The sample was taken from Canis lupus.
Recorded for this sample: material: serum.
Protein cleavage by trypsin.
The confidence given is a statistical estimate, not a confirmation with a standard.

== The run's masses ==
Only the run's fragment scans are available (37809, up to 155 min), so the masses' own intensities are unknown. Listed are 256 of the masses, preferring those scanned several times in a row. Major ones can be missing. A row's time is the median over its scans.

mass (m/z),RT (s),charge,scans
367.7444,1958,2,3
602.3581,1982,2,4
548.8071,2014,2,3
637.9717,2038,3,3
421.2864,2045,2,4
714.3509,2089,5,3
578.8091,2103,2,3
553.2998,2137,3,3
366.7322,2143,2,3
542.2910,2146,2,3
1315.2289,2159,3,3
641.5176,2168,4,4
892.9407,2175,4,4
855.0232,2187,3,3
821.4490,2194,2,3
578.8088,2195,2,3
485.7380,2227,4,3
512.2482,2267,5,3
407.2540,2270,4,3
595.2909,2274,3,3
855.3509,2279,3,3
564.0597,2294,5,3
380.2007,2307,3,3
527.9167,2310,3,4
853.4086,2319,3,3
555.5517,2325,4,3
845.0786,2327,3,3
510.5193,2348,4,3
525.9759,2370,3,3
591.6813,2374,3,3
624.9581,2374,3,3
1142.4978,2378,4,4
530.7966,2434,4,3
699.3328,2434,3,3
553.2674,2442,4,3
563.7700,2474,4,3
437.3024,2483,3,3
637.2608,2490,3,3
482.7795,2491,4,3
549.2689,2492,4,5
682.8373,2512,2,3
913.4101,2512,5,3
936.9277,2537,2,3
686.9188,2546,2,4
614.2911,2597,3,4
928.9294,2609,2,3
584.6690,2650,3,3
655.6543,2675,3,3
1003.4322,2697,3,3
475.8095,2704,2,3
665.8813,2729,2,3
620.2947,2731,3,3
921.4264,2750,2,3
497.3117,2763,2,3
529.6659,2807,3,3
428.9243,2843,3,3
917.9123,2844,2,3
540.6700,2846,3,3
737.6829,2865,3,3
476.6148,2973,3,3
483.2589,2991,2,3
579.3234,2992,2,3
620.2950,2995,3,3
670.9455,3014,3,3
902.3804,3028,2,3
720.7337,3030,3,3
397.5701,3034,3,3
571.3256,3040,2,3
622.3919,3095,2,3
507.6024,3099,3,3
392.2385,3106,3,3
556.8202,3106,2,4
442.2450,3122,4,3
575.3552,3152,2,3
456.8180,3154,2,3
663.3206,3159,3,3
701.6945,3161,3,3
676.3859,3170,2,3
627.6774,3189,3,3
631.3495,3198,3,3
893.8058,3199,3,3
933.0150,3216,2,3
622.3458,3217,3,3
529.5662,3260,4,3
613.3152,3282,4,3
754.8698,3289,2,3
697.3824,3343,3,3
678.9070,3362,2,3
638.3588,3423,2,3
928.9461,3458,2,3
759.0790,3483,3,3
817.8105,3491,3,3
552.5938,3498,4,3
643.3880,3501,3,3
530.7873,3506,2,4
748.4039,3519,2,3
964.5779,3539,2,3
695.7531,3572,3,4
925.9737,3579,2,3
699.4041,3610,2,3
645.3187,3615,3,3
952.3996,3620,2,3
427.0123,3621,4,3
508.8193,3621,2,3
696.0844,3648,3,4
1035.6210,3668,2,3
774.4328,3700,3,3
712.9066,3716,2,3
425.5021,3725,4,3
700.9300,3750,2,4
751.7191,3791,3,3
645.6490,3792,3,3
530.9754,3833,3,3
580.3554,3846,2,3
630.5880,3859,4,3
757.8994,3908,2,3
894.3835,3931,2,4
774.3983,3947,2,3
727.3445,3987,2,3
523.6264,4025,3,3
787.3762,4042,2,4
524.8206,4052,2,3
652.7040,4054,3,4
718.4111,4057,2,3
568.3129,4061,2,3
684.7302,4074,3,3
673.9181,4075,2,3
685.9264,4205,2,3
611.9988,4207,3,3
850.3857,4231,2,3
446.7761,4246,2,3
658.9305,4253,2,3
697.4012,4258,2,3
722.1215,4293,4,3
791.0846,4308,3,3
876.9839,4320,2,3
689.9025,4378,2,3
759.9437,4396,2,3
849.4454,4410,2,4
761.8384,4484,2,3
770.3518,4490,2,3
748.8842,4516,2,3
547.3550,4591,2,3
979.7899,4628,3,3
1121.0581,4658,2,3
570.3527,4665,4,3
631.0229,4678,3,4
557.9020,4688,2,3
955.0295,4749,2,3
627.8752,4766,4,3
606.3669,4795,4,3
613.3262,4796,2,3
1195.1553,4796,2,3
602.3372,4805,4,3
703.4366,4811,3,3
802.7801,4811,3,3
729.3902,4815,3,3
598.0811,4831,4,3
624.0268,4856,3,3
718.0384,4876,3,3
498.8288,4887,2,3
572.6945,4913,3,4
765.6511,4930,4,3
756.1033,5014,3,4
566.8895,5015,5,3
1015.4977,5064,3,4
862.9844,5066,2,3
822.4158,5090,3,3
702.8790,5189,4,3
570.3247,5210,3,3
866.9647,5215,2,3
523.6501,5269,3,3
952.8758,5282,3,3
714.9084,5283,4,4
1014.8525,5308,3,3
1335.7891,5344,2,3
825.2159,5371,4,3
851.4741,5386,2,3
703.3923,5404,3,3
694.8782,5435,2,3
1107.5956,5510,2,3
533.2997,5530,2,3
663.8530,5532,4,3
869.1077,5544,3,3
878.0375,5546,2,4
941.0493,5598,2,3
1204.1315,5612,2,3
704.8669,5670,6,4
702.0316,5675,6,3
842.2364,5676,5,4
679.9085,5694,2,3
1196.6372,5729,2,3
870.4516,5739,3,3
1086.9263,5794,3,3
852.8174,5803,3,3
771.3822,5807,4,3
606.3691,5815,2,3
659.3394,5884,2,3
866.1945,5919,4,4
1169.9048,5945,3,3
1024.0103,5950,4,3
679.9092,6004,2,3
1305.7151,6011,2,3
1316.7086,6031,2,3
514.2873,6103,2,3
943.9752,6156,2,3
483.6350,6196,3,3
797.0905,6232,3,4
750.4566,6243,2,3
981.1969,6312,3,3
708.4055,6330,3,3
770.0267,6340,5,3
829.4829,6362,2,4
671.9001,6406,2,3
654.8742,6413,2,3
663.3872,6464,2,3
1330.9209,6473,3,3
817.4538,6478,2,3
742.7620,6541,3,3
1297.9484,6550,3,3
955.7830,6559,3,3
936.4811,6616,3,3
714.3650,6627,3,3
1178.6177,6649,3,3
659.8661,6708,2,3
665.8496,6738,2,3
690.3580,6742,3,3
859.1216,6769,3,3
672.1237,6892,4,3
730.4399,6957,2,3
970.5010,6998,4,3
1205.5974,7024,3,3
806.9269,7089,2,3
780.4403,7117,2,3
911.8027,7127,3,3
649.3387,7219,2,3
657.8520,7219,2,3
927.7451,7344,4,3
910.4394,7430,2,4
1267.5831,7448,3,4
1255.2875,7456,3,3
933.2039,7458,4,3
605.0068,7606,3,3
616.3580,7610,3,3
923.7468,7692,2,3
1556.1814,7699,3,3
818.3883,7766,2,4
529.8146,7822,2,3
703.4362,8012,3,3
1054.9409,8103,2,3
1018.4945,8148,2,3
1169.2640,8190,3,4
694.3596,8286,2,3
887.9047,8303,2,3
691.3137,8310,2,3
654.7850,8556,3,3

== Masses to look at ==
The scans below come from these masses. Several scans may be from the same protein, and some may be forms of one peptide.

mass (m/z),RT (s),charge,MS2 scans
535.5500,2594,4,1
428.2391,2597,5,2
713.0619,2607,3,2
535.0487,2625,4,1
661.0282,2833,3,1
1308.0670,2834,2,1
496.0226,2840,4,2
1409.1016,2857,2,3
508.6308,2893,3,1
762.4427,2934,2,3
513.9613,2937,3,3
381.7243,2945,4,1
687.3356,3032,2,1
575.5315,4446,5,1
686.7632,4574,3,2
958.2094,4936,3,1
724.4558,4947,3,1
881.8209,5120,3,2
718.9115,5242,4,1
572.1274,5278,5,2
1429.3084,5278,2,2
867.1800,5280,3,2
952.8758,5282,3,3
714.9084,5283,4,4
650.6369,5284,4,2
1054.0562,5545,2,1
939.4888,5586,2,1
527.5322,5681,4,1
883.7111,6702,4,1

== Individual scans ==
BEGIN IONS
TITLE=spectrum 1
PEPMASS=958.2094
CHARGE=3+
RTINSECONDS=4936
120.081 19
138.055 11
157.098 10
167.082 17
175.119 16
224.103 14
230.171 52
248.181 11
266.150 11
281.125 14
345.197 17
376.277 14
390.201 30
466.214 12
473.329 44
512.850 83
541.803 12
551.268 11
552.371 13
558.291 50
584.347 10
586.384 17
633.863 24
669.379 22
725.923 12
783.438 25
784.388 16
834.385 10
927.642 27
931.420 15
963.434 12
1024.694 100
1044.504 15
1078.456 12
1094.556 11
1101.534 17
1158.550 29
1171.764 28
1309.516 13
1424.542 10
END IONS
Assignment: [TMT6plex]-C[Carbamidomethyl]PAPEM[Oxidation]LGGPSVFIFPPK[TMT6plex]PK[TMT6plex]
Posterior probability: 99%
Assigned peaks:
120.081  imm(F)
230.171  whole tag
266.150  internal-PAP
376.277  y1
390.201  b1
473.329  y2
512.850  y5^2
552.371  internal-PPK[TMT6plex]
558.291  b3
586.384  y6^2
784.388  b5
927.642  y4
931.420  b6
1024.694  y5
1044.504  b7
1094.556  b9-64
1101.534  b8
1158.550  b9
1171.764  y6

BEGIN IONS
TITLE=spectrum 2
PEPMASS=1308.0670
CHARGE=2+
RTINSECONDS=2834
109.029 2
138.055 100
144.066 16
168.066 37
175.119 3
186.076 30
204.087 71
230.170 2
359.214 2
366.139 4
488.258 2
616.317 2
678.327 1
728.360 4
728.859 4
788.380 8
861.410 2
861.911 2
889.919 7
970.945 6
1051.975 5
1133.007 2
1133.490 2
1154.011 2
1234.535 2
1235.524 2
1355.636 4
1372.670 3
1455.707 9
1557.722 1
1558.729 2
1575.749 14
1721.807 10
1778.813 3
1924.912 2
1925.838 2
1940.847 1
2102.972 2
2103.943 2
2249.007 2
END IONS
Assignment: [TMT6plex]-EEQFN[Glycan:HexNAc3Hex3Fuc1]GTYR with an M+1 precursor
Posterior probability: 90%
Assigned peaks:
138.055  HexNAc fragment
144.066  HexNAc fragment
168.066  HexNAc-2H2O
175.119  y1
186.076  HexNAc-H2O
204.087  HexNAc
230.170  whole tag
359.214  b1
366.139  HexHexNAc
488.258  b2
616.317  b3
788.380  Y1^2
861.410  Y1+Fuc^2
861.911  Y1+Fuc^2 isotope
889.919  Y2^2
970.945  Y3^2
1051.975  Y4^2
1133.007  Y5^2
1372.670  Y0
1575.749  Y1
1721.807  Y1+Fuc
1778.813  Y2
1924.912  Y2+Fuc
1940.847  Y3
2102.972  Y4

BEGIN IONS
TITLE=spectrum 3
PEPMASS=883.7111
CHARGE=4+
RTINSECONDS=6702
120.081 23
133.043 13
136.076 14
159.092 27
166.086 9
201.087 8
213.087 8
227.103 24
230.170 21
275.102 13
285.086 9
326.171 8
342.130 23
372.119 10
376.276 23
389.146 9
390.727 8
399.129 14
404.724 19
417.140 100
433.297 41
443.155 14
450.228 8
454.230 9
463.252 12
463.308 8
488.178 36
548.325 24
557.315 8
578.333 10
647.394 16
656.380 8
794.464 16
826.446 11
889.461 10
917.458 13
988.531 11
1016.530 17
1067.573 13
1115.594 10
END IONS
Assignment: [TMT6plex]-TPEVTC[Carbamidomethyl]VVVDLDPEDPEVQISWFVDGK[TMT6plex]
Posterior probability: 90%
Assigned peaks:
120.081  imm(F)
133.043  imm(C(cam))
159.092  imm(W)
230.170  whole tag
326.171  internal-PEV
342.130  internal-DPE
376.276  y1
433.297  y2
454.230  internal-PEVQ
548.325  y3
557.315  b3
647.394  y4
656.380  b4
794.464  y5
889.461  a6
917.458  b6
988.531  a7
1016.530  b7
1067.573  y7
1115.594  b8

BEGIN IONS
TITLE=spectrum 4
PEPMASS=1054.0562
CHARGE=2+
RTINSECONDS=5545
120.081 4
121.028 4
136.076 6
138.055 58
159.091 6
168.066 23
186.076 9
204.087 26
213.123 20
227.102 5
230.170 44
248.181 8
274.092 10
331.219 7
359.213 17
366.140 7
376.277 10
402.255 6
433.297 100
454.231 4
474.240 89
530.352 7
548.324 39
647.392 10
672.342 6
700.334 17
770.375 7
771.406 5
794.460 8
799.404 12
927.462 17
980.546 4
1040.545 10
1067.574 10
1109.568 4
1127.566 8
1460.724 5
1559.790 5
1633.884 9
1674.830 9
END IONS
Relative to scan 3, this peptide measures about 1424.72 Da lighter. Shared peaks include that scan's y1, y2, y3, y4, y5 and y7.
Assignment: [TMT6plex]-EDPEVQISWFVDGK[TMT6plex]
Posterior probability: 99%
Assigned peaks:
120.081  imm(F)
159.091  imm(W)
227.102  internal-PE
230.170  whole tag
331.219  a1
359.213  b1
376.277  y1
433.297  y2
454.231  internal-PEVQ
474.240  b2
548.324  y3
647.392  y4
672.342  a4
700.334  b4
771.406  a5
794.460  y5
799.404  b5
927.462  b6
980.546  y6
1040.545  b7
1067.574  y7
1109.568  b8-18
1460.724  b10
1559.790  b11
1633.884  y12
1674.830  b12

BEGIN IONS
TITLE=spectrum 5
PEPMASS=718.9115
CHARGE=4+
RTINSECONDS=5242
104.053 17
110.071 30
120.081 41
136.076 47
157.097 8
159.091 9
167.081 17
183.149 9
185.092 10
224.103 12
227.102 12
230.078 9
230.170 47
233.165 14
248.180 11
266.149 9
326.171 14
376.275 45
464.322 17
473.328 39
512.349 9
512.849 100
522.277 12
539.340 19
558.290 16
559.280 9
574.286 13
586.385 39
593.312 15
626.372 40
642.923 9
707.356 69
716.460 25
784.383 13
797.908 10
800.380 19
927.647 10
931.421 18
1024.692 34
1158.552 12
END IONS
The same neutral mass as scan 1, in a different charge state, but 5 min later. Recurring here: scan 1's b6, b9, y1, y2, y4, y5, y5^2 and y6^2.
Assignment: [TMT6plex]-C[Carbamidomethyl]PAPEM[Oxidation]LGGPSVFIFPPK[TMT6plex]PK[TMT6plex]
Posterior probability: 90%
Assigned peaks:
104.053  imm(M)
120.081  imm(F)
157.097  internal-PS-28
167.081  internal-PS-18
185.092  internal-PS
227.102  internal-PE
230.170  whole tag
266.149  internal-PAP
376.275  y1
464.322  y4^2
473.328  y2
512.849  y5^2
558.290  b3
586.385  y6^2
642.923  y7^2
716.460  y8^2
784.383  b5
927.647  y4
931.421  b6
1024.692  y5
1158.552  b9

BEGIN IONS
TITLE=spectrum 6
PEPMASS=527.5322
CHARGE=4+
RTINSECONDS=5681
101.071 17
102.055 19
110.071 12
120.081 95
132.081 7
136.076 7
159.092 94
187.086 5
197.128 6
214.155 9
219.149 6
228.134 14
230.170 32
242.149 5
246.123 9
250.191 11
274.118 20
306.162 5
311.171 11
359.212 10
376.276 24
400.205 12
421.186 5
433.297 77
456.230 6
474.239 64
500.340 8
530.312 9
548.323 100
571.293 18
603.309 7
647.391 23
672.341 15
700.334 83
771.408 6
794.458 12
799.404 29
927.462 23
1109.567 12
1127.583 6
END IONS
The same neutral mass as scan 4, at another charge, but 2 min later. The peaks in common include that scan's b4, b5, b6, y1, y2, y3, y4 and y5.
Assignment: [TMT6plex]-EDPEVQISWFVDGK[TMT6plex]
Posterior probability: 99%
Assigned peaks:
101.071  imm(Q)
102.055  imm(E)
120.081  imm(F)
159.092  imm(W)
214.155  internal-QI-28
228.134  internal-VQ
230.170  whole tag
242.149  internal-QI
246.123  internal-SW-28
274.118  internal-SW
359.212  b1
376.276  y1
421.186  internal-SWF
433.297  y2
456.230  b2-18
474.239  b2
530.312  y3-18
548.323  y3
571.293  b3
647.391  y4
672.341  a4
700.334  b4
771.408  a5
794.458  y5
799.404  b5
927.462  b6
1109.567  b8-18
1127.583  b8

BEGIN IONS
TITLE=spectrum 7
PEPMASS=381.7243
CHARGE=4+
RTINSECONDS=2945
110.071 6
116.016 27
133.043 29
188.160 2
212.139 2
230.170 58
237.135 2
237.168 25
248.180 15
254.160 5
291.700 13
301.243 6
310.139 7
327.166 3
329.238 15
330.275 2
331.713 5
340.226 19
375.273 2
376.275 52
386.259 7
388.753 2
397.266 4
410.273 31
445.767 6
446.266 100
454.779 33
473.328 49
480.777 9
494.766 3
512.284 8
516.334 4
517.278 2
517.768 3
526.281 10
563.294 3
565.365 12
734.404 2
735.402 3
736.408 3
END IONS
Assignment: [TMT6plex]-VPRPPDC[Carbamidomethyl]PK[TMT6plex]
Posterior probability: 99%
Assigned peaks:
133.043  imm(C(cam))
230.170  whole tag
237.168  y2^2
254.160  internal-PR
291.700  b3^2
301.243  a1
310.139  internal-PPD
329.238  b1
331.713  b4-17^2
340.226  b4^2
376.275  y1
388.753  b5^2
446.266  b6^2
473.328  y2
517.278  b7-18^2
517.768  b7-17^2
526.281  b7^2
563.294  internal-PRPPD
565.365  b3-17

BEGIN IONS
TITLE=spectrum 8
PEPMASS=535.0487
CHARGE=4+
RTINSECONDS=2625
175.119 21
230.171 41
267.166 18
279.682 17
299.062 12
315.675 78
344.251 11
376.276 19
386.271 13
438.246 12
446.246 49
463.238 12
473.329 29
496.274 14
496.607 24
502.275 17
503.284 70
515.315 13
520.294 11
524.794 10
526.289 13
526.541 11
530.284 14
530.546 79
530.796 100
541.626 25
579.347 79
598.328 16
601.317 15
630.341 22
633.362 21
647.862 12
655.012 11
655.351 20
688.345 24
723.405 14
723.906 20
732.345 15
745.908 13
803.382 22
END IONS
Assignment: [TMT6plex]-REN[Deamidated]GRVPRPPDC[Carbamidomethyl]PK[TMT6plex]
Posterior probability: 99%
Assigned peaks:
230.171  whole tag
315.675  b3^2
376.276  y1
386.271  b1
463.238  y6-17^2
473.329  y2
502.275  b11^3
503.284  y11^3
515.315  b2
520.294  b7^2
530.546  parent-18^4
530.796  parent-17^4
541.626  y12^3
598.328  y8^2
630.341  b3
633.362  y3
647.862  y9^2
745.908  y11-17^2

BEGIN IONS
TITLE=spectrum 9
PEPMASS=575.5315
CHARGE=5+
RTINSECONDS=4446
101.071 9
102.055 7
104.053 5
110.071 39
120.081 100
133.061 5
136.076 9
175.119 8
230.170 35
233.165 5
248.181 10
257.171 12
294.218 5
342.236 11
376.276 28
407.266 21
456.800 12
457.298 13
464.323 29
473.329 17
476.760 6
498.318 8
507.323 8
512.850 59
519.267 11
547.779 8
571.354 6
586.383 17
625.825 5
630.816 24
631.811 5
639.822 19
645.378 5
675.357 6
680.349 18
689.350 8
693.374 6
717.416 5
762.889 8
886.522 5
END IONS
Assignment: [TMT6plex]-C[Carbamidomethyl]PAPEM[Oxidation]LGGPSVFIFPPK[TMT6plex]PK[TMT6plex] with an M+1 precursor
Posterior probability: 40%
Assigned peaks:
102.055  imm(E)
104.053  imm(M)
120.081  imm(F)
230.170  whole tag
342.236  y5^3
376.276  y1
464.323  y4^2
473.329  y2
512.850  y5^2
586.383  y6^2

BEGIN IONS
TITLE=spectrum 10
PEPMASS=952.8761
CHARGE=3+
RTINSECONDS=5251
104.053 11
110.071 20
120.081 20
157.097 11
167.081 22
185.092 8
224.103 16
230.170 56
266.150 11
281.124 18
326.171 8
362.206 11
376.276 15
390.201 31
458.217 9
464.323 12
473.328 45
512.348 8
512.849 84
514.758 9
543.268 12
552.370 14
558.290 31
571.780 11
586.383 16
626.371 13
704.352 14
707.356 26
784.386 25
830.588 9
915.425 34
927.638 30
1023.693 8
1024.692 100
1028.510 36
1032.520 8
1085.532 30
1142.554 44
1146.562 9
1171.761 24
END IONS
Compared with scan 1, this peptide measures about 16.00 Da lighter. Shared peaks include scan 1's b5, y1, y2, y4, y5, y5^2, y6 and y6^2. Shifted by that mass: scan 1's b6 to 915.425, b7 to 1028.510, b8 to 1085.532, b9 to 1142.554.
Assignment: [TMT6plex]-C[Carbamidomethyl]PAPEMLGGPSVFIFPPK[TMT6plex]PK[TMT6plex]
Posterior probability: 99%
Assigned peaks:
104.053  imm(M)
120.081  imm(F)
157.097  internal-PS-28
167.081  internal-PS-18
185.092  internal-PS
230.170  whole tag
266.150  internal-PAP
362.206  a1
376.276  y1
390.201  b1
464.323  y4^2
473.328  y2
512.849  y5^2
552.370  internal-PPK[TMT6plex]
558.290  b3
586.383  y6^2
784.386  b5
830.588  y3
915.425  b6
927.638  y4
1024.692  y5
1028.510  b7
1085.532  b8
1142.554  b9
1171.761  y6
Looks chimeric with: [TMT6plex]-YEANPLDNIIFDHNDNISYK[TMT6plex]/3 at m/z 951.82, with y3 626.371, b4 707.356, b7 1032.520, b8 1146.562

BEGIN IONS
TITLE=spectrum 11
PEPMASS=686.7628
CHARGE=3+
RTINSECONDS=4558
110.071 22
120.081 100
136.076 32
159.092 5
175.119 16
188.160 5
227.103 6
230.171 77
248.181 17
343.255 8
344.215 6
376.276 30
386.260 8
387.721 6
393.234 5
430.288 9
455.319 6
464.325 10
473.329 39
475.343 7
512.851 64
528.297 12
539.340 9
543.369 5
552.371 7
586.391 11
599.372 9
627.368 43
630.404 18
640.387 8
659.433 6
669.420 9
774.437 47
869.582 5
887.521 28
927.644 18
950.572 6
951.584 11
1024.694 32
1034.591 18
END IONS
Relative to scan 10, the neutral mass is about 798.34 Da lighter. Shared peaks include scan 10's y1, y2, y4, y4^2, y5, y5^2 and y6^2. Moved by the same mass: scan 10's b9 to 344.215 (b2 here).
Assignment: [TMT6plex]-GGPSVFIFPPK[TMT6plex]PK[TMT6plex]
Posterior probability: 99%
Assigned peaks:
120.081  imm(F)
230.171  whole tag
344.215  b2
376.276  y1
455.319  y2-18
464.325  y4^2
473.329  y2
512.851  y5^2
528.297  b4
552.371  internal-PPK[TMT6plex]
586.391  y6^2
599.372  a5
627.368  b5
774.437  b6
887.521  b7
927.644  y4
1024.694  y5
1034.591  b8

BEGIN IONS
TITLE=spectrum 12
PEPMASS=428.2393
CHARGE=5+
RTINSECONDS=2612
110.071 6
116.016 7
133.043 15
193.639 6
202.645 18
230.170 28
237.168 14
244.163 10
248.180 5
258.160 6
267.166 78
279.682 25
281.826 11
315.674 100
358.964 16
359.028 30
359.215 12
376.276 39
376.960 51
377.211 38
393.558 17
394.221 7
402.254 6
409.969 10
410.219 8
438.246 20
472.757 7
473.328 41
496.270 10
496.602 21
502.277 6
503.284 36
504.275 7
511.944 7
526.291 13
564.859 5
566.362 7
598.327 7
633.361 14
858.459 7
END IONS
The same neutral mass as scan 8, in a different charge state and at about the same time. The peaks in common include scan 8's b3^2, b11^3, y1, y2, y3, y8^2 and y11^3.
Assignment: [TMT6plex]-REN[Deamidated]GRVPRPPDC[Carbamidomethyl]PK[TMT6plex]
Posterior probability: 98%
Assigned peaks:
133.043  imm(C(cam))
193.639  b1^2
230.170  whole tag
237.168  y2^2
258.160  b2^2
281.826  b5^3
315.674  b3^2
376.276  y1
473.328  y2
502.277  b11^3
503.284  y11^3
598.327  y8^2
633.361  y3

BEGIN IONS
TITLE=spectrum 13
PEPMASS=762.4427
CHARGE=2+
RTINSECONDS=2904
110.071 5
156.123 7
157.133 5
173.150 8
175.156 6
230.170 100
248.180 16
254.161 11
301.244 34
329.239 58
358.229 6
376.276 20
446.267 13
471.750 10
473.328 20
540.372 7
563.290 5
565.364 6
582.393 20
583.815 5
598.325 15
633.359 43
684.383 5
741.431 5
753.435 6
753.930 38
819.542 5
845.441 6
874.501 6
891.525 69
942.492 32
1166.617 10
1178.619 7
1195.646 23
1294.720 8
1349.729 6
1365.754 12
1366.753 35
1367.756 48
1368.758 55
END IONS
The same neutral mass as scan 7, at another charge. Shared peaks include that scan's b1, b6^2, y1 and y2.
Assignment: [TMT6plex]-VPRPPDC[Carbamidomethyl]PK[TMT6plex]
Posterior probability: 99%
Assigned peaks:
230.170  whole tag
254.161  internal-PR
301.244  a1
329.239  b1
376.276  y1
446.267  b6^2
471.750  y6^2
473.328  y2
563.290  internal-PRPPD
565.364  b3-17
582.393  b3
598.325  y8^2
633.359  y3
753.435  parent-18^2
753.930  parent-17^2
845.441  y5
874.501  b6-17
891.525  b6
942.492  y6
1178.619  y8-17
1195.646  y8

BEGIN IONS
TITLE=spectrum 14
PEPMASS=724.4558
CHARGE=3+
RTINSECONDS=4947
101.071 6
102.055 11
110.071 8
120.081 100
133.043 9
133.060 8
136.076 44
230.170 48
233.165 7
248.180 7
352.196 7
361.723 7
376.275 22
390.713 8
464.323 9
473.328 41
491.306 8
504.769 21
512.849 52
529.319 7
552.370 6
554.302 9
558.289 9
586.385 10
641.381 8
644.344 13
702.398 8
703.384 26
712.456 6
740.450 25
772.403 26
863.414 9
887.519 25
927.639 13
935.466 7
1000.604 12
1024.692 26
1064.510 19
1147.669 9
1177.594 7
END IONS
Against scan 11, this peptide measures about 113.08 Da heavier. The peaks in common include that scan's y1, y2, y4, y4^2, y5, y5^2 and y6^2. Moved by the same mass: that scan's b4 to 641.381 (b5 here), b5 to 740.450 (b6 here), b6 to 887.519 (b7 here), b7 to 1000.604 (b8 here), b8 to 1147.669 (b9 here).
Assignment: [TMT6plex]-LGGPSVFIFPPK[TMT6plex]PK[TMT6plex]
Posterior probability: 99%
Assigned peaks:
120.081  imm(F)
230.170  whole tag
376.275  y1
464.323  y4^2
473.328  y2
512.849  y5^2
552.370  internal-PPK[TMT6plex]
586.385  y6^2
641.381  b5
712.456  a6
740.450  b6
887.519  b7
927.639  y4
1000.604  b8
1024.692  y5
1147.669  b9

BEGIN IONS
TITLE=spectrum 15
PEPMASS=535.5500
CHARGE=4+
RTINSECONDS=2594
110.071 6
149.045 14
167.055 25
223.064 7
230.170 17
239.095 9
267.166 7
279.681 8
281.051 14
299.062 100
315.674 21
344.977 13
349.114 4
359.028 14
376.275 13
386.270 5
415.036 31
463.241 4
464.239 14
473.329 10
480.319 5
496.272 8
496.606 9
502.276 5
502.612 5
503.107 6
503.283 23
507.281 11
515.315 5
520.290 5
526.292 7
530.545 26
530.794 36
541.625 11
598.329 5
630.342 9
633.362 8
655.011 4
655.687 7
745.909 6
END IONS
Assignment: [TMT6plex]-REN[Deamidated]GRVPRPPDC[Carbamidomethyl]PK[TMT6plex] with an M+2 precursor
Posterior probability: 90%
Assigned peaks:
230.170  whole tag
315.674  b3^2
376.275  y1
386.270  b1
463.241  y6-17^2
473.329  y2
502.276  b11^3
502.612  b11^3 isotope
503.283  y11^3
515.315  b2
520.290  b7^2
530.545  parent-18^4
530.794  parent-17^4
541.625  y12^3
598.329  y8^2
630.342  b3
633.362  y3
745.909  y11-17^2

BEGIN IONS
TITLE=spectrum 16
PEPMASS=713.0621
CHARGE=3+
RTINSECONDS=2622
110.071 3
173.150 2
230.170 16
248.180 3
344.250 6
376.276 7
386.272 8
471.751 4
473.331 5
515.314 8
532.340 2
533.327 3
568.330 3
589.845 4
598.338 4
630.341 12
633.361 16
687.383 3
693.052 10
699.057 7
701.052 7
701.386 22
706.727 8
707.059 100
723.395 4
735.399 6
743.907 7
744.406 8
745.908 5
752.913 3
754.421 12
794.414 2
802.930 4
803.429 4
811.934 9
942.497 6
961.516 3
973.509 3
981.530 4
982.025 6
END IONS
Same neutral mass as scan 8, at another charge and at about the same time. Recurring here: that scan's b1, b2, b3, y1, y2 and y3.
Assignment: [TMT6plex]-REN[Deamidated]GRVPRPPDC[Carbamidomethyl]PK[TMT6plex]
Posterior probability: 99%
Assigned peaks:
230.170  whole tag
376.276  y1
386.272  b1
471.751  y6^2
473.331  y2
515.314  b2
630.341  b3
633.361  y3
707.059  parent-18^3
743.907  b11-18^2
744.406  b11-17^2
745.908  y11-17^2
752.913  b11^2
754.421  y11^2
802.930  y12-18^2
803.429  y12-17^2
811.934  y12^2
942.497  y6

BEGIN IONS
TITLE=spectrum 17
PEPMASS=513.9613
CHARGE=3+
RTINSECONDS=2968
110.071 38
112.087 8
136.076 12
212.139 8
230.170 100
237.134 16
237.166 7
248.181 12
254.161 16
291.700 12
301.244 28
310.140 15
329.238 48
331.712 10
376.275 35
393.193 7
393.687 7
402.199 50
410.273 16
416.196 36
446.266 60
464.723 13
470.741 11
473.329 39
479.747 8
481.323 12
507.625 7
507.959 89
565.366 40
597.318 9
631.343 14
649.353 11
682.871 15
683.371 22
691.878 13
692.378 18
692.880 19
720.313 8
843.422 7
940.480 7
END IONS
Assignment: [TMT6plex]-VPRPPDC[Carbamidomethyl]P[Oxidation]K[TMT6plex]
Posterior probability: 25%
Other possibilities: [TMT6plex]-VPRPP[Oxidation]DC[Carbamidomethyl]PK[TMT6plex] - 10%
Assigned peaks (first sequence):
112.087  imm(R-17)
230.170  whole tag
254.161  internal-PR
291.700  b3^2
301.244  a1
310.140  internal-PPD
329.238  b1
331.712  b4-17^2
376.275  y1
446.266  b6^2
470.741  y6-18^2
479.747  y6^2
507.959  parent-18^3
565.366  b3-17
597.318  y8-18^2
631.343  y3-18
649.353  y3
843.422  y5-18
940.480  y6-18

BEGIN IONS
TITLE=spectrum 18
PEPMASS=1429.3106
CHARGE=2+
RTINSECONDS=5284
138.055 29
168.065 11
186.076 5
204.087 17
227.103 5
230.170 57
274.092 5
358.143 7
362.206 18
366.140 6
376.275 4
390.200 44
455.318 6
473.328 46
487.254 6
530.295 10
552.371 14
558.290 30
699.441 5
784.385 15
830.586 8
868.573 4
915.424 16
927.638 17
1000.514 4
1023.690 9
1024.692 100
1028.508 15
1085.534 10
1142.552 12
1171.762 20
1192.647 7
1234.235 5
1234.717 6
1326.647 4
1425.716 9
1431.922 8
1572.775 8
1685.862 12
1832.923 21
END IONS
Assignment: [TMT6plex]-C[Carbamidomethyl]PAPEMLGGPSVFIFPPK[TMT6plex]PK[TMT6plex] with an M+1 precursor
Posterior probability: 99%
Assigned peaks:
227.103  internal-PE
230.170  whole tag
358.143  internal-PEM
362.206  a1
376.275  y1
390.200  b1
455.318  y2-18
473.328  y2
487.254  b2
530.295  a3
552.371  internal-PPK[TMT6plex]
558.290  b3
699.441  internal-FPPK[TMT6plex]
784.385  b5
830.586  y3
915.424  b6
927.638  y4
1000.514  a7
1024.692  y5
1028.508  b7
1085.534  b8
1142.552  b9
1171.762  y6
1192.647  b18^2
1326.647  b11
1425.716  b12
1431.922  y8
1572.775  b13
1685.862  b14
1832.923  b15

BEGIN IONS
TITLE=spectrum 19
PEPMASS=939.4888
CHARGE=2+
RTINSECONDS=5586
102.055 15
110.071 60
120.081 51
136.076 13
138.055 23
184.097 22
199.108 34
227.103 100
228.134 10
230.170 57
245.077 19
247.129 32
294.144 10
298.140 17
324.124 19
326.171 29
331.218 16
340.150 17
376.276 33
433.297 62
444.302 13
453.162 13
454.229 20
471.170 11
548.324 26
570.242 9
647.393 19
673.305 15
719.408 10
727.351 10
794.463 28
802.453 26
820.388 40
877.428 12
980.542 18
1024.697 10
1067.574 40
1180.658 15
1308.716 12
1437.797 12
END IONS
Compared with scan 4, the neutral mass is about 229.13 Da lighter. Shared peaks include scan 4's y1, y2, y3, y4, y5, y6 and y7.
Assignment: EDPEVQISWFVDGK[TMT6plex]
Posterior probability: 90%
Assigned peaks:
102.055  a1
120.081  imm(F)
230.170  whole tag
245.077  b2
326.171  internal-PEV
376.276  y1
433.297  y2
453.162  b4-18
454.229  internal-PEVQ
471.170  b4
548.324  y3
570.242  b5
647.393  y4
794.463  y5
980.542  y6
1067.574  y7
1180.658  y8
1308.716  y9

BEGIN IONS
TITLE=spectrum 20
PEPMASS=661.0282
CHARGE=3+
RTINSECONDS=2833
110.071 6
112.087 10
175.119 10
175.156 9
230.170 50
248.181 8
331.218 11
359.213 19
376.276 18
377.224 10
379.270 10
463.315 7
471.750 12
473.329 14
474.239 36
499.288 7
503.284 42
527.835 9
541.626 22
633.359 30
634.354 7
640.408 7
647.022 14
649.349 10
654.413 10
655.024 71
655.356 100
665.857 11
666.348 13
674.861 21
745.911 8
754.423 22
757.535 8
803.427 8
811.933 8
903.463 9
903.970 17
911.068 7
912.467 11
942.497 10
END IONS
Compared with scan 12, this peptide measures about 156.10 Da lighter. Shared peaks include that scan's y1, y2, y3 and y11^3.
Assignment: [TMT6plex]-EN[Deamidated]GRVPRPPDC[Carbamidomethyl]PK[TMT6plex]
Posterior probability: 99%
Assigned peaks:
112.087  imm(R-17)
230.170  whole tag
331.218  a1
359.213  b1
376.276  y1
471.750  y6^2
473.329  y2
474.239  b2
503.284  y11^3
541.626  y12^3
633.359  y3
655.024  parent-18^3
655.356  parent-17^3
665.857  b10-18^2
666.348  b10-17^2
674.861  b10^2
745.911  y11-17^2
754.423  y11^2
803.427  y12-17^2
811.933  y12^2
942.497  y6

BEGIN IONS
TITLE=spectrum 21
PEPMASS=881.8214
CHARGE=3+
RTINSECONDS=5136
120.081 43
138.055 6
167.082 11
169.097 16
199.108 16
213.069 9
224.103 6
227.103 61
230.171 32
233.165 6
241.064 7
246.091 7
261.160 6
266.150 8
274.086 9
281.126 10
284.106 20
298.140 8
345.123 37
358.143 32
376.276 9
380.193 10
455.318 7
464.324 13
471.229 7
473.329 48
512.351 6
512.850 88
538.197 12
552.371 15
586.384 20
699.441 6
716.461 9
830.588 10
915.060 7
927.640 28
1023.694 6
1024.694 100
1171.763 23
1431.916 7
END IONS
Relative to scan 1, this peptide measures about 229.16 Da lighter. Shared peaks include that scan's y1, y2, y4, y5, y5^2, y6 and y6^2.
Assignment: C[Carbamidomethyl]P[Oxidation]APEMLGGPSVFIFPPK[TMT6plex]PK[TMT6plex]
Posterior probability: 90%
Other possibilities: C[Carbamidomethyl]PAPEM[Oxidation]LGGPSVFIFPPK[TMT6plex]PK[TMT6plex] - 5%
Assigned peaks (first sequence):
120.081  imm(F)
169.097  internal-AP
199.108  internal-PE-28
227.103  internal-PE
230.171  whole tag
233.165  internal-FI-28
246.091  a2
261.160  internal-FI
274.086  b2
298.140  internal-APE
345.123  b3
358.143  internal-PEM
376.276  y1
455.318  y2-18
464.324  y4^2
471.229  internal-PEML
473.329  y2
512.850  y5^2
552.371  internal-PPK[TMT6plex]
586.384  y6^2
699.441  internal-FPPK[TMT6plex]
716.461  y8^2
830.588  y3
915.060  y13^2
927.640  y4
1024.694  y5
1171.763  y6
1431.916  y8

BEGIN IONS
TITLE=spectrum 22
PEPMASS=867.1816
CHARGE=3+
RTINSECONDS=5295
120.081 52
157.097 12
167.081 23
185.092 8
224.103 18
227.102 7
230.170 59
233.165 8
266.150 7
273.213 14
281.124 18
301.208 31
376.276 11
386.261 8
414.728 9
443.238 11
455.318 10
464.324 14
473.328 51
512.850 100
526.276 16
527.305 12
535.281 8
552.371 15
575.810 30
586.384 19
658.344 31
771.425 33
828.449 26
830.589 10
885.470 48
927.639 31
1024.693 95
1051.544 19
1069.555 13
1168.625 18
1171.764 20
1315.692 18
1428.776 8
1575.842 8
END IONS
Compared with scan 10, this peptide measures about 257.08 Da lighter. Shared peaks include scan 10's y2, y3, y4, y4^2, y5, y5^2, y6 and y6^2. Moved by the same mass: that scan's b3 to 301.208 (b1 here), b5 to 527.305 (b3 here), b6 to 658.344 (b4 here), b7 to 771.425 (b5 here), b8 to 828.449 (b6 here).
Assignment: [TMT6plex]-APEMLGGPSVFIFPPK[TMT6plex]PK[TMT6plex]
Posterior probability: 99%
Assigned peaks:
120.081  imm(F)
157.097  internal-PS-28
167.081  internal-PS-18
185.092  internal-PS
227.102  internal-PE
230.170  whole tag
273.213  a1
301.208  b1
376.276  y1
455.318  y2-18
464.324  y4^2
473.328  y2
512.850  y5^2
527.305  b3
552.371  internal-PPK[TMT6plex]
586.384  y6^2
658.344  b4
771.425  b5
828.449  b6
830.589  y3
885.470  b7
927.639  y4
1024.693  y5
1051.544  b9-18
1069.555  b9
1168.625  b10
1171.764  y6
1315.692  b11
1428.776  b12
1575.842  b13

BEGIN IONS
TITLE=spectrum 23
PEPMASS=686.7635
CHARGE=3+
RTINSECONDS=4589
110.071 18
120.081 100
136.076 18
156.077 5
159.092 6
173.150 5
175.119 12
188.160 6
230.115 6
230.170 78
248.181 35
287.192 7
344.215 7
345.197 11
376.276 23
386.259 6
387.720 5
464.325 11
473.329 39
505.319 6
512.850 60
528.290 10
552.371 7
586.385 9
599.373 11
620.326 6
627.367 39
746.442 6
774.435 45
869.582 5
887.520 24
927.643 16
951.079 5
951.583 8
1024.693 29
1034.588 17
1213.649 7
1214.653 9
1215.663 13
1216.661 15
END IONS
The same precursor as scan 11. Recurring here: scan 11's b8, y1, y2, y4, y4^2, y5, y5^2 and y6^2.
Assignment: [TMT6plex]-GGPSVFIFPPK[TMT6plex]PK[TMT6plex]
Posterior probability: 99%
Assigned peaks:
120.081  imm(F)
230.170  whole tag
287.192  b1
344.215  b2
376.276  y1
464.325  y4^2
473.329  y2
512.850  y5^2
552.371  internal-PPK[TMT6plex]
586.385  y6^2
599.373  a5
627.367  b5
746.442  a6
774.435  b6
887.520  b7
927.643  y4
1024.693  y5
1034.588  b8

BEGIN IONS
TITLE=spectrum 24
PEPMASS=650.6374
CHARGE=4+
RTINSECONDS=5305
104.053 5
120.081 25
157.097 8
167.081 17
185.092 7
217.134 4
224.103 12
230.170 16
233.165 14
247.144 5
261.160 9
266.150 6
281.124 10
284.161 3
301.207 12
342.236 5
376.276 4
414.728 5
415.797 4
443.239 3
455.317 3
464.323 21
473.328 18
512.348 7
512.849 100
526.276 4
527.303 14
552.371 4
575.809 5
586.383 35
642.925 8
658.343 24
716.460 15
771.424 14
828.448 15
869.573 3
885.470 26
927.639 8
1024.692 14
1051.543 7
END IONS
Same neutral mass as scan 22, in a different charge state and at about the same time. Recurring here: scan 22's b7, y1, y2, y4, y4^2, y5, y5^2 and y6^2.
Assignment: [TMT6plex]-APEMLGGPSVFIFPPK[TMT6plex]PK[TMT6plex]
Posterior probability: 99%
Assigned peaks:
104.053  imm(M)
120.081  imm(F)
157.097  internal-PS-28
167.081  internal-PS-18
185.092  internal-PS
230.170  whole tag
233.165  internal-FI-28
247.144  internal-VF
261.160  internal-FI
266.150  internal-PSV-18
284.161  internal-PSV
301.207  b1
342.236  y5^3
376.276  y1
415.797  y3^2
455.317  y2-18
464.323  y4^2
473.328  y2
512.849  y5^2
527.303  b3
552.371  internal-PPK[TMT6plex]
586.383  y6^2
642.925  y7^2
658.343  b4
716.460  y8^2
771.424  b5
828.448  b6
885.470  b7
927.639  y4
1024.692  y5
1051.543  b9-18

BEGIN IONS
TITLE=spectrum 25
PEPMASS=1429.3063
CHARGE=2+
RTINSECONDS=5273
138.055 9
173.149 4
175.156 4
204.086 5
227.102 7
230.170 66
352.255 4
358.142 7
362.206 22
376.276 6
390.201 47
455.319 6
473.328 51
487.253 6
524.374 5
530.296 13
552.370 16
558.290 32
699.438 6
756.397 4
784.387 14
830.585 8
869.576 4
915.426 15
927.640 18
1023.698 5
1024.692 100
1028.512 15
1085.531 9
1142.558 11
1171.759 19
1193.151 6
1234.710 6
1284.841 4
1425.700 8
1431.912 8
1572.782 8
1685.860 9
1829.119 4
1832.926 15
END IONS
Assignment: [TMT6plex]-C[Carbamidomethyl]PAPEMLGGPSVFIFPPK[TMT6plex]PK[TMT6plex] with an M+1 precursor
Posterior probability: 99%
Assigned peaks:
227.102  internal-PE
230.170  whole tag
358.142  internal-PEM
362.206  a1
376.276  y1
390.201  b1
455.319  y2-18
473.328  y2
487.253  b2
530.296  a3
552.370  internal-PPK[TMT6plex]
558.290  b3
699.438  internal-FPPK[TMT6plex]
784.387  b5
830.585  y3
915.426  b6
927.640  y4
1024.692  y5
1028.512  b7
1085.531  b8
1142.558  b9
1171.759  y6
1284.841  y7
1425.700  b12
1431.912  y8
1572.782  b13
1685.860  b14
1829.119  y13
1832.926  b15

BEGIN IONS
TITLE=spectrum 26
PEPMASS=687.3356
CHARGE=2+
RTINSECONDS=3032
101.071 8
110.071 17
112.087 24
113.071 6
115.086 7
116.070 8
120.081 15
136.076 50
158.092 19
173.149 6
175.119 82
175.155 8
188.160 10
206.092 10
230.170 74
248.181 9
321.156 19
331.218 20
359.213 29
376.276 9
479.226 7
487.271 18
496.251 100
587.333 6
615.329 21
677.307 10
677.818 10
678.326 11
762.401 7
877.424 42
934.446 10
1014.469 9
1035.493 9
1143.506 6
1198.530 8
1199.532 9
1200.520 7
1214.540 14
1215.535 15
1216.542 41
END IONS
Assignment: [TMT6plex]-EEQFNGTYR with an M+1 precursor
Posterior probability: 90%
Assigned peaks:
101.071  imm(Q)
112.087  imm(R-17)
120.081  imm(F)
136.076  imm(Y)
158.092  y1-17
175.119  y1
230.170  whole tag
321.156  y2-17
331.218  a1
359.213  b1
479.226  y4-17
496.251  y4
678.326  parent-17^2
877.424  b5
934.446  b6
1014.469  y8
1035.493  b7

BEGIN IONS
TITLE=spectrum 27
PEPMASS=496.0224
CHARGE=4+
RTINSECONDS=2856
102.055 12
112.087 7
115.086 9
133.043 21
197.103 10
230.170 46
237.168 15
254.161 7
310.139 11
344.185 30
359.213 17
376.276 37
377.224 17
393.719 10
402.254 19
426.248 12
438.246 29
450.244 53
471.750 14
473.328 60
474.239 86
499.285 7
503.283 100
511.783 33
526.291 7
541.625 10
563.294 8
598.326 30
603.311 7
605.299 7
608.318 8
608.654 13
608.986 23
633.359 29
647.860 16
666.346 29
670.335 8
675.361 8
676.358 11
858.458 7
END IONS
Same neutral mass as scan 20, at another charge and at about the same time. Shared peaks include that scan's b1, b2, y1, y2, y3, y6^2, y11^3 and y12^3.
Assignment: [TMT6plex]-EN[Deamidated]GRVPRPPDC[Carbamidomethyl]PK[TMT6plex]
Posterior probability: 99%
Assigned peaks:
102.055  imm(E)
112.087  imm(R-17)
133.043  imm(C(cam))
230.170  whole tag
237.168  y2^2
254.161  internal-PR
310.139  internal-PPD
344.185  b4^2
359.213  b1
376.276  y1
393.719  b5^2
450.244  b10^3
471.750  y6^2
473.328  y2
474.239  b2
503.283  y11^3
511.783  b7-17^2
541.625  y12^3
563.294  internal-PRPPD
598.326  y8^2
633.359  y3
647.860  y9^2
666.346  b10-17^2
670.335  b4-17

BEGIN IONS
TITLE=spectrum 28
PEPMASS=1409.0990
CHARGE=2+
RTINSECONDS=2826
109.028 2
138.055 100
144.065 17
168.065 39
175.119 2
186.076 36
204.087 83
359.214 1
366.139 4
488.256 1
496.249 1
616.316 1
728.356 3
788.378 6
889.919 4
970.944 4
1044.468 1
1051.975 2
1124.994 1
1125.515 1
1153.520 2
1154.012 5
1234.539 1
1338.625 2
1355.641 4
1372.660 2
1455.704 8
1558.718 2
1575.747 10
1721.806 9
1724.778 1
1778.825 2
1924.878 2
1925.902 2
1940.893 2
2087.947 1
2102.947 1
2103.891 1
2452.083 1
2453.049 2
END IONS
Assignment: [TMT6plex]-EEQFN[Glycan:HexNAc4Hex3Fuc1]GTYR
Posterior probability: 90%
Assigned peaks:
138.055  HexNAc fragment
144.065  HexNAc fragment
168.065  HexNAc-2H2O
175.119  y1
186.076  HexNAc-H2O
204.087  HexNAc
359.214  b1
366.139  HexHexNAc
488.256  b2
496.249  y4
616.316  b3
788.378  Y1^2
889.919  Y2^2
970.944  Y3^2
1051.975  Y4^2
1372.660  Y0
1575.747  Y1
1721.806  Y1+Fuc
1778.825  Y2
1924.878  Y2+Fuc
1940.893  Y3
2102.947  Y4

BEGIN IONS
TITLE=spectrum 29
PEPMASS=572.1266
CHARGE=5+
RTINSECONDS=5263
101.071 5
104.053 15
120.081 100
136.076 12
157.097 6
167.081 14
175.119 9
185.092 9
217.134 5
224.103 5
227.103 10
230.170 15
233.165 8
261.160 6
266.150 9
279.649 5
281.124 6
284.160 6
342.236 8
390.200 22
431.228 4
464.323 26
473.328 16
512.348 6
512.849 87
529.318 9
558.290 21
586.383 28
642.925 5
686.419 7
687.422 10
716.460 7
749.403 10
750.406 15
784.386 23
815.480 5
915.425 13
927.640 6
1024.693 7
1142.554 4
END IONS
Same neutral mass as scan 10, at another charge and at about the same time. Shared peaks include that scan's b6, b9, y2, y4, y4^2, y5, y5^2 and y6^2.
Assignment: [TMT6plex]-C[Carbamidomethyl]PAPEMLGGPSVFIFPPK[TMT6plex]PK[TMT6plex]
Posterior probability: 99%
Assigned peaks:
104.053  imm(M)
120.081  imm(F)
157.097  internal-PS-28
167.081  internal-PS-18
185.092  internal-PS
227.103  internal-PE
230.170  whole tag
233.165  internal-FI-28
261.160  internal-FI
266.150  internal-PAP
284.160  internal-PSV
342.236  y5^3
390.200  b1
431.228  internal-PSVF
464.323  y4^2
473.328  y2
512.849  y5^2
558.290  b3
586.383  y6^2
642.925  y7^2
716.460  y8^2
784.386  b5
915.425  b6
927.640  y4
1024.693  y5
1142.554  b9

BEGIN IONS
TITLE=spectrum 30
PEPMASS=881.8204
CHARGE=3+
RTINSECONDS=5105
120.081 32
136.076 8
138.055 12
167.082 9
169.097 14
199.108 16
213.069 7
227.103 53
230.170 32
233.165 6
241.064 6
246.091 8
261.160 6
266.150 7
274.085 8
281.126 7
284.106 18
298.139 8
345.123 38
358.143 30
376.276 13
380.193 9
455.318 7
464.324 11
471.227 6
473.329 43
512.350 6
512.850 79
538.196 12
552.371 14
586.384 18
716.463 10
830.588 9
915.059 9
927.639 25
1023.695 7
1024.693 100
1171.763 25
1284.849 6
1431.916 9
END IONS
The same precursor as scan 21. Recurring here: that scan's y4^2, y5, y5^2, y6, y6^2, y8, y8^2 and y13^2.
Assignment: C[Carbamidomethyl]P[Oxidation]APEMLGGPSVFIFPPK[TMT6plex]PK[TMT6plex]
Posterior probability: 95%
Other possibilities: C[Carbamidomethyl]PAPEM[Oxidation]LGGPSVFIFPPK[TMT6plex]PK[TMT6plex] - 5%
Assigned peaks (first sequence):
120.081  imm(F)
169.097  internal-AP
199.108  internal-PE-28
227.103  internal-PE
230.170  whole tag
233.165  internal-FI-28
246.091  a2
261.160  internal-FI
274.085  b2
298.139  internal-APE
345.123  b3
358.143  internal-PEM
376.276  y1
455.318  y2-18
464.324  y4^2
471.227  internal-PEML
473.329  y2
512.850  y5^2
552.371  internal-PPK[TMT6plex]
586.384  y6^2
716.463  y8^2
830.588  y3
915.059  y13^2
927.639  y4
1024.693  y5
1171.763  y6
1284.849  y7
1431.916  y8

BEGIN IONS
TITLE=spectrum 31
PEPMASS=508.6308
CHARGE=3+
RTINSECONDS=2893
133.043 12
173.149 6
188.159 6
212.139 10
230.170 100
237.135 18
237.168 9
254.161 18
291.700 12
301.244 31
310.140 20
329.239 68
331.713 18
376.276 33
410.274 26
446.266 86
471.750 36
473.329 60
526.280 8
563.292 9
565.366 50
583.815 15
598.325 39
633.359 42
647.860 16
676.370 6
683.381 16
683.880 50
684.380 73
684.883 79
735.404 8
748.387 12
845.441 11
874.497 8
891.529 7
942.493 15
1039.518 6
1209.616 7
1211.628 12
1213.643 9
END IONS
Same neutral mass as scan 13, at another charge and at about the same time. The peaks in common include scan 13's b6^2, y1, y2, y3, y5, y6, y6^2 and y8^2.
Assignment: [TMT6plex]-VPRPPDC[Carbamidomethyl]PK[TMT6plex]
Posterior probability: 99%
Assigned peaks:
133.043  imm(C(cam))
230.170  whole tag
237.168  y2^2
254.161  internal-PR
291.700  b3^2
301.244  a1
310.140  internal-PPD
329.239  b1
331.713  b4-17^2
376.276  y1
446.266  b6^2
471.750  y6^2
473.329  y2
526.280  b7^2
563.292  internal-PRPPD
565.366  b3-17
598.325  y8^2
633.359  y3
748.387  y4
845.441  y5
874.497  b6-17
891.529  b6
942.493  y6

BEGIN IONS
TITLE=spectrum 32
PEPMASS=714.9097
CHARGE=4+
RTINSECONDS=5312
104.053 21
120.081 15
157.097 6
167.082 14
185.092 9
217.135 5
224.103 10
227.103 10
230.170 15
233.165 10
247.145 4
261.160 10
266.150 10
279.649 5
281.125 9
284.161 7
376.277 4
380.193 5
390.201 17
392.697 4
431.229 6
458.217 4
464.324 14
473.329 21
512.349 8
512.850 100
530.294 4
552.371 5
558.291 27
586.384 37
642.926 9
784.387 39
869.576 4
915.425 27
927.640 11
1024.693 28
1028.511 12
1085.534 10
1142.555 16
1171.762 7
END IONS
The same neutral mass as scan 10, at another charge. The peaks in common include scan 10's y1, y2, y4, y4^2, y5, y5^2, y6 and y6^2.
Assignment: [TMT6plex]-C[Carbamidomethyl]PAPEMLGGPSVFIFPPK[TMT6plex]PK[TMT6plex]
Posterior probability: 99%
Assigned peaks:
104.053  imm(M)
120.081  imm(F)
157.097  internal-PS-28
167.082  internal-PS-18
185.092  internal-PS
227.103  internal-PE
230.170  whole tag
233.165  internal-FI-28
247.145  internal-VF
261.160  internal-FI
266.150  internal-PAP
284.161  internal-PSV
376.277  y1
390.201  b1
431.229  internal-PSVF
464.324  y4^2
473.329  y2
512.850  y5^2
530.294  a3
552.371  internal-PPK[TMT6plex]
558.291  b3
586.384  y6^2
642.926  y7^2
784.387  b5
915.425  b6
927.640  y4
1024.693  y5
1028.511  b7
1085.534  b8
1142.555  b9
1171.762  y6

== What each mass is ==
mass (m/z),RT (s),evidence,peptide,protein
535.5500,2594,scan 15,[TMT6plex]-REN[Deamidated]GRVPRPPDC[Carbamidomethyl]PK[TMT6plex] with an M+2 precursor,Ig-like domain-containing protein (A0A8I3NT93)
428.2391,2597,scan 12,[TMT6plex]-REN[Deamidated]GRVPRPPDC[Carbamidomethyl]PK[TMT6plex],Ig-like domain-containing protein (A0A8I3NT93)
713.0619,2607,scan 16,[TMT6plex]-REN[Deamidated]GRVPRPPDC[Carbamidomethyl]PK[TMT6plex],Ig-like domain-containing protein (A0A8I3NT93)
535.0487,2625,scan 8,[TMT6plex]-REN[Deamidated]GRVPRPPDC[Carbamidomethyl]PK[TMT6plex],Ig-like domain-containing protein (A0A8I3NT93)
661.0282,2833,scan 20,[TMT6plex]-EN[Deamidated]GRVPRPPDC[Carbamidomethyl]PK[TMT6plex],Ig-like domain-containing protein (A0A8I3NT93)
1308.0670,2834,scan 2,[TMT6plex]-EEQFN[Glycan:HexNAc3Hex3Fuc1]GTYR with an M+1 precursor,Ig-like domain-containing protein (A0A8I3NT93)
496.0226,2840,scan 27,[TMT6plex]-EN[Deamidated]GRVPRPPDC[Carbamidomethyl]PK[TMT6plex],Ig-like domain-containing protein (A0A8I3NT93)
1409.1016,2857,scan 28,[TMT6plex]-EEQFN[Glycan:HexNAc4Hex3Fuc1]GTYR,Ig-like domain-containing protein (A0A8I3NT93)
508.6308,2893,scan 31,[TMT6plex]-VPRPPDC[Carbamidomethyl]PK[TMT6plex],Ig-like domain-containing protein (A0A8I3NT93)
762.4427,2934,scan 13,[TMT6plex]-VPRPPDC[Carbamidomethyl]PK[TMT6plex],Ig-like domain-containing protein (A0A8I3NT93)
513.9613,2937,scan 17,[TMT6plex]-VPRPPDC[Carbamidomethyl]P[Oxidation]K[TMT6plex] (only a guess),"Ig-like domain-containing protein (A0A8I3NT93), if the peptide is right"
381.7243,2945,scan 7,[TMT6plex]-VPRPPDC[Carbamidomethyl]PK[TMT6plex],Ig-like domain-containing protein (A0A8I3NT93)
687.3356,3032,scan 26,[TMT6plex]-EEQFNGTYR with an M+1 precursor,Ig-like domain-containing protein (A0A8I3NT93)
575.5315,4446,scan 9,[TMT6plex]-C[Carbamidomethyl]PAPEM[Oxidation]LGGPSVFIFPPK[TMT6plex]PK[TMT6plex] with an M+1 precursor (only a guess),"Ig-like domain-containing protein (A0A8I3NT93), if the peptide is right"
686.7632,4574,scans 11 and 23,[TMT6plex]-GGPSVFIFPPK[TMT6plex]PK[TMT6plex],Ig-like domain-containing protein (A0A8I3NT93)
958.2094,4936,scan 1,[TMT6plex]-C[Carbamidomethyl]PAPEM[Oxidation]LGGPSVFIFPPK[TMT6plex]PK[TMT6plex],Ig-like domain-containing protein (A0A8I3NT93)
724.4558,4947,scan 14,[TMT6plex]-LGGPSVFIFPPK[TMT6plex]PK[TMT6plex],Ig-like domain-containing protein (A0A8I3NT93)
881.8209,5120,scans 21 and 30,C[Carbamidomethyl]P[Oxidation]APEMLGGPSVFIFPPK[TMT6plex]PK[TMT6plex] (site uncertain),Ig-like domain-containing protein (A0A8I3NT93)
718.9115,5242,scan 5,[TMT6plex]-C[Carbamidomethyl]PAPEM[Oxidation]LGGPSVFIFPPK[TMT6plex]PK[TMT6plex],Ig-like domain-containing protein (A0A8I3NT93)
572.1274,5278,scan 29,[TMT6plex]-C[Carbamidomethyl]PAPEMLGGPSVFIFPPK[TMT6plex]PK[TMT6plex],Ig-like domain-containing protein (A0A8I3NT93)
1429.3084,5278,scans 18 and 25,[TMT6plex]-C[Carbamidomethyl]PAPEMLGGPSVFIFPPK[TMT6plex]PK[TMT6plex] with an M+1 precursor,Ig-like domain-containing protein (A0A8I3NT93)
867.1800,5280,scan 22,[TMT6plex]-APEMLGGPSVFIFPPK[TMT6plex]PK[TMT6plex],Ig-like domain-containing protein (A0A8I3NT93)
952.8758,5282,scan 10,[TMT6plex]-C[Carbamidomethyl]PAPEMLGGPSVFIFPPK[TMT6plex]PK[TMT6plex],Ig-like domain-containing protein (A0A8I3NT93)
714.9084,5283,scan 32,[TMT6plex]-C[Carbamidomethyl]PAPEMLGGPSVFIFPPK[TMT6plex]PK[TMT6plex],Ig-like domain-containing protein (A0A8I3NT93)
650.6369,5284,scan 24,[TMT6plex]-APEMLGGPSVFIFPPK[TMT6plex]PK[TMT6plex],Ig-like domain-containing protein (A0A8I3NT93)
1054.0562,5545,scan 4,[TMT6plex]-EDPEVQISWFVDGK[TMT6plex],Ig-like domain-containing protein (A0A8I3NT93)
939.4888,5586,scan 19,EDPEVQISWFVDGK[TMT6plex],Ig-like domain-containing protein (A0A8I3NT93)
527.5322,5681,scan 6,[TMT6plex]-EDPEVQISWFVDGK[TMT6plex],Ig-like domain-containing protein (A0A8I3NT93)
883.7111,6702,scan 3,[TMT6plex]-TPEVTC[Carbamidomethyl]VVVDLDPEDPEVQISWFVDGK[TMT6plex],Ig-like domain-containing protein (A0A8I3NT93)

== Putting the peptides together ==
- Scans 1, 2, 3, 4, 5, 6, 7, 8, 10, 11, 12, 13, 14, 15, 16, 18, 19, 20, 21, 22, 23, 24, 25, 26, 27, 28, 29, 30, 31 and 32: 10 peptides of Ig-like domain-containing protein (A0A8I3NT93). These scans cover residues 232-265, 273-299 and 310-318 of its 466 residues. Scans 9 and 17 may belong here too.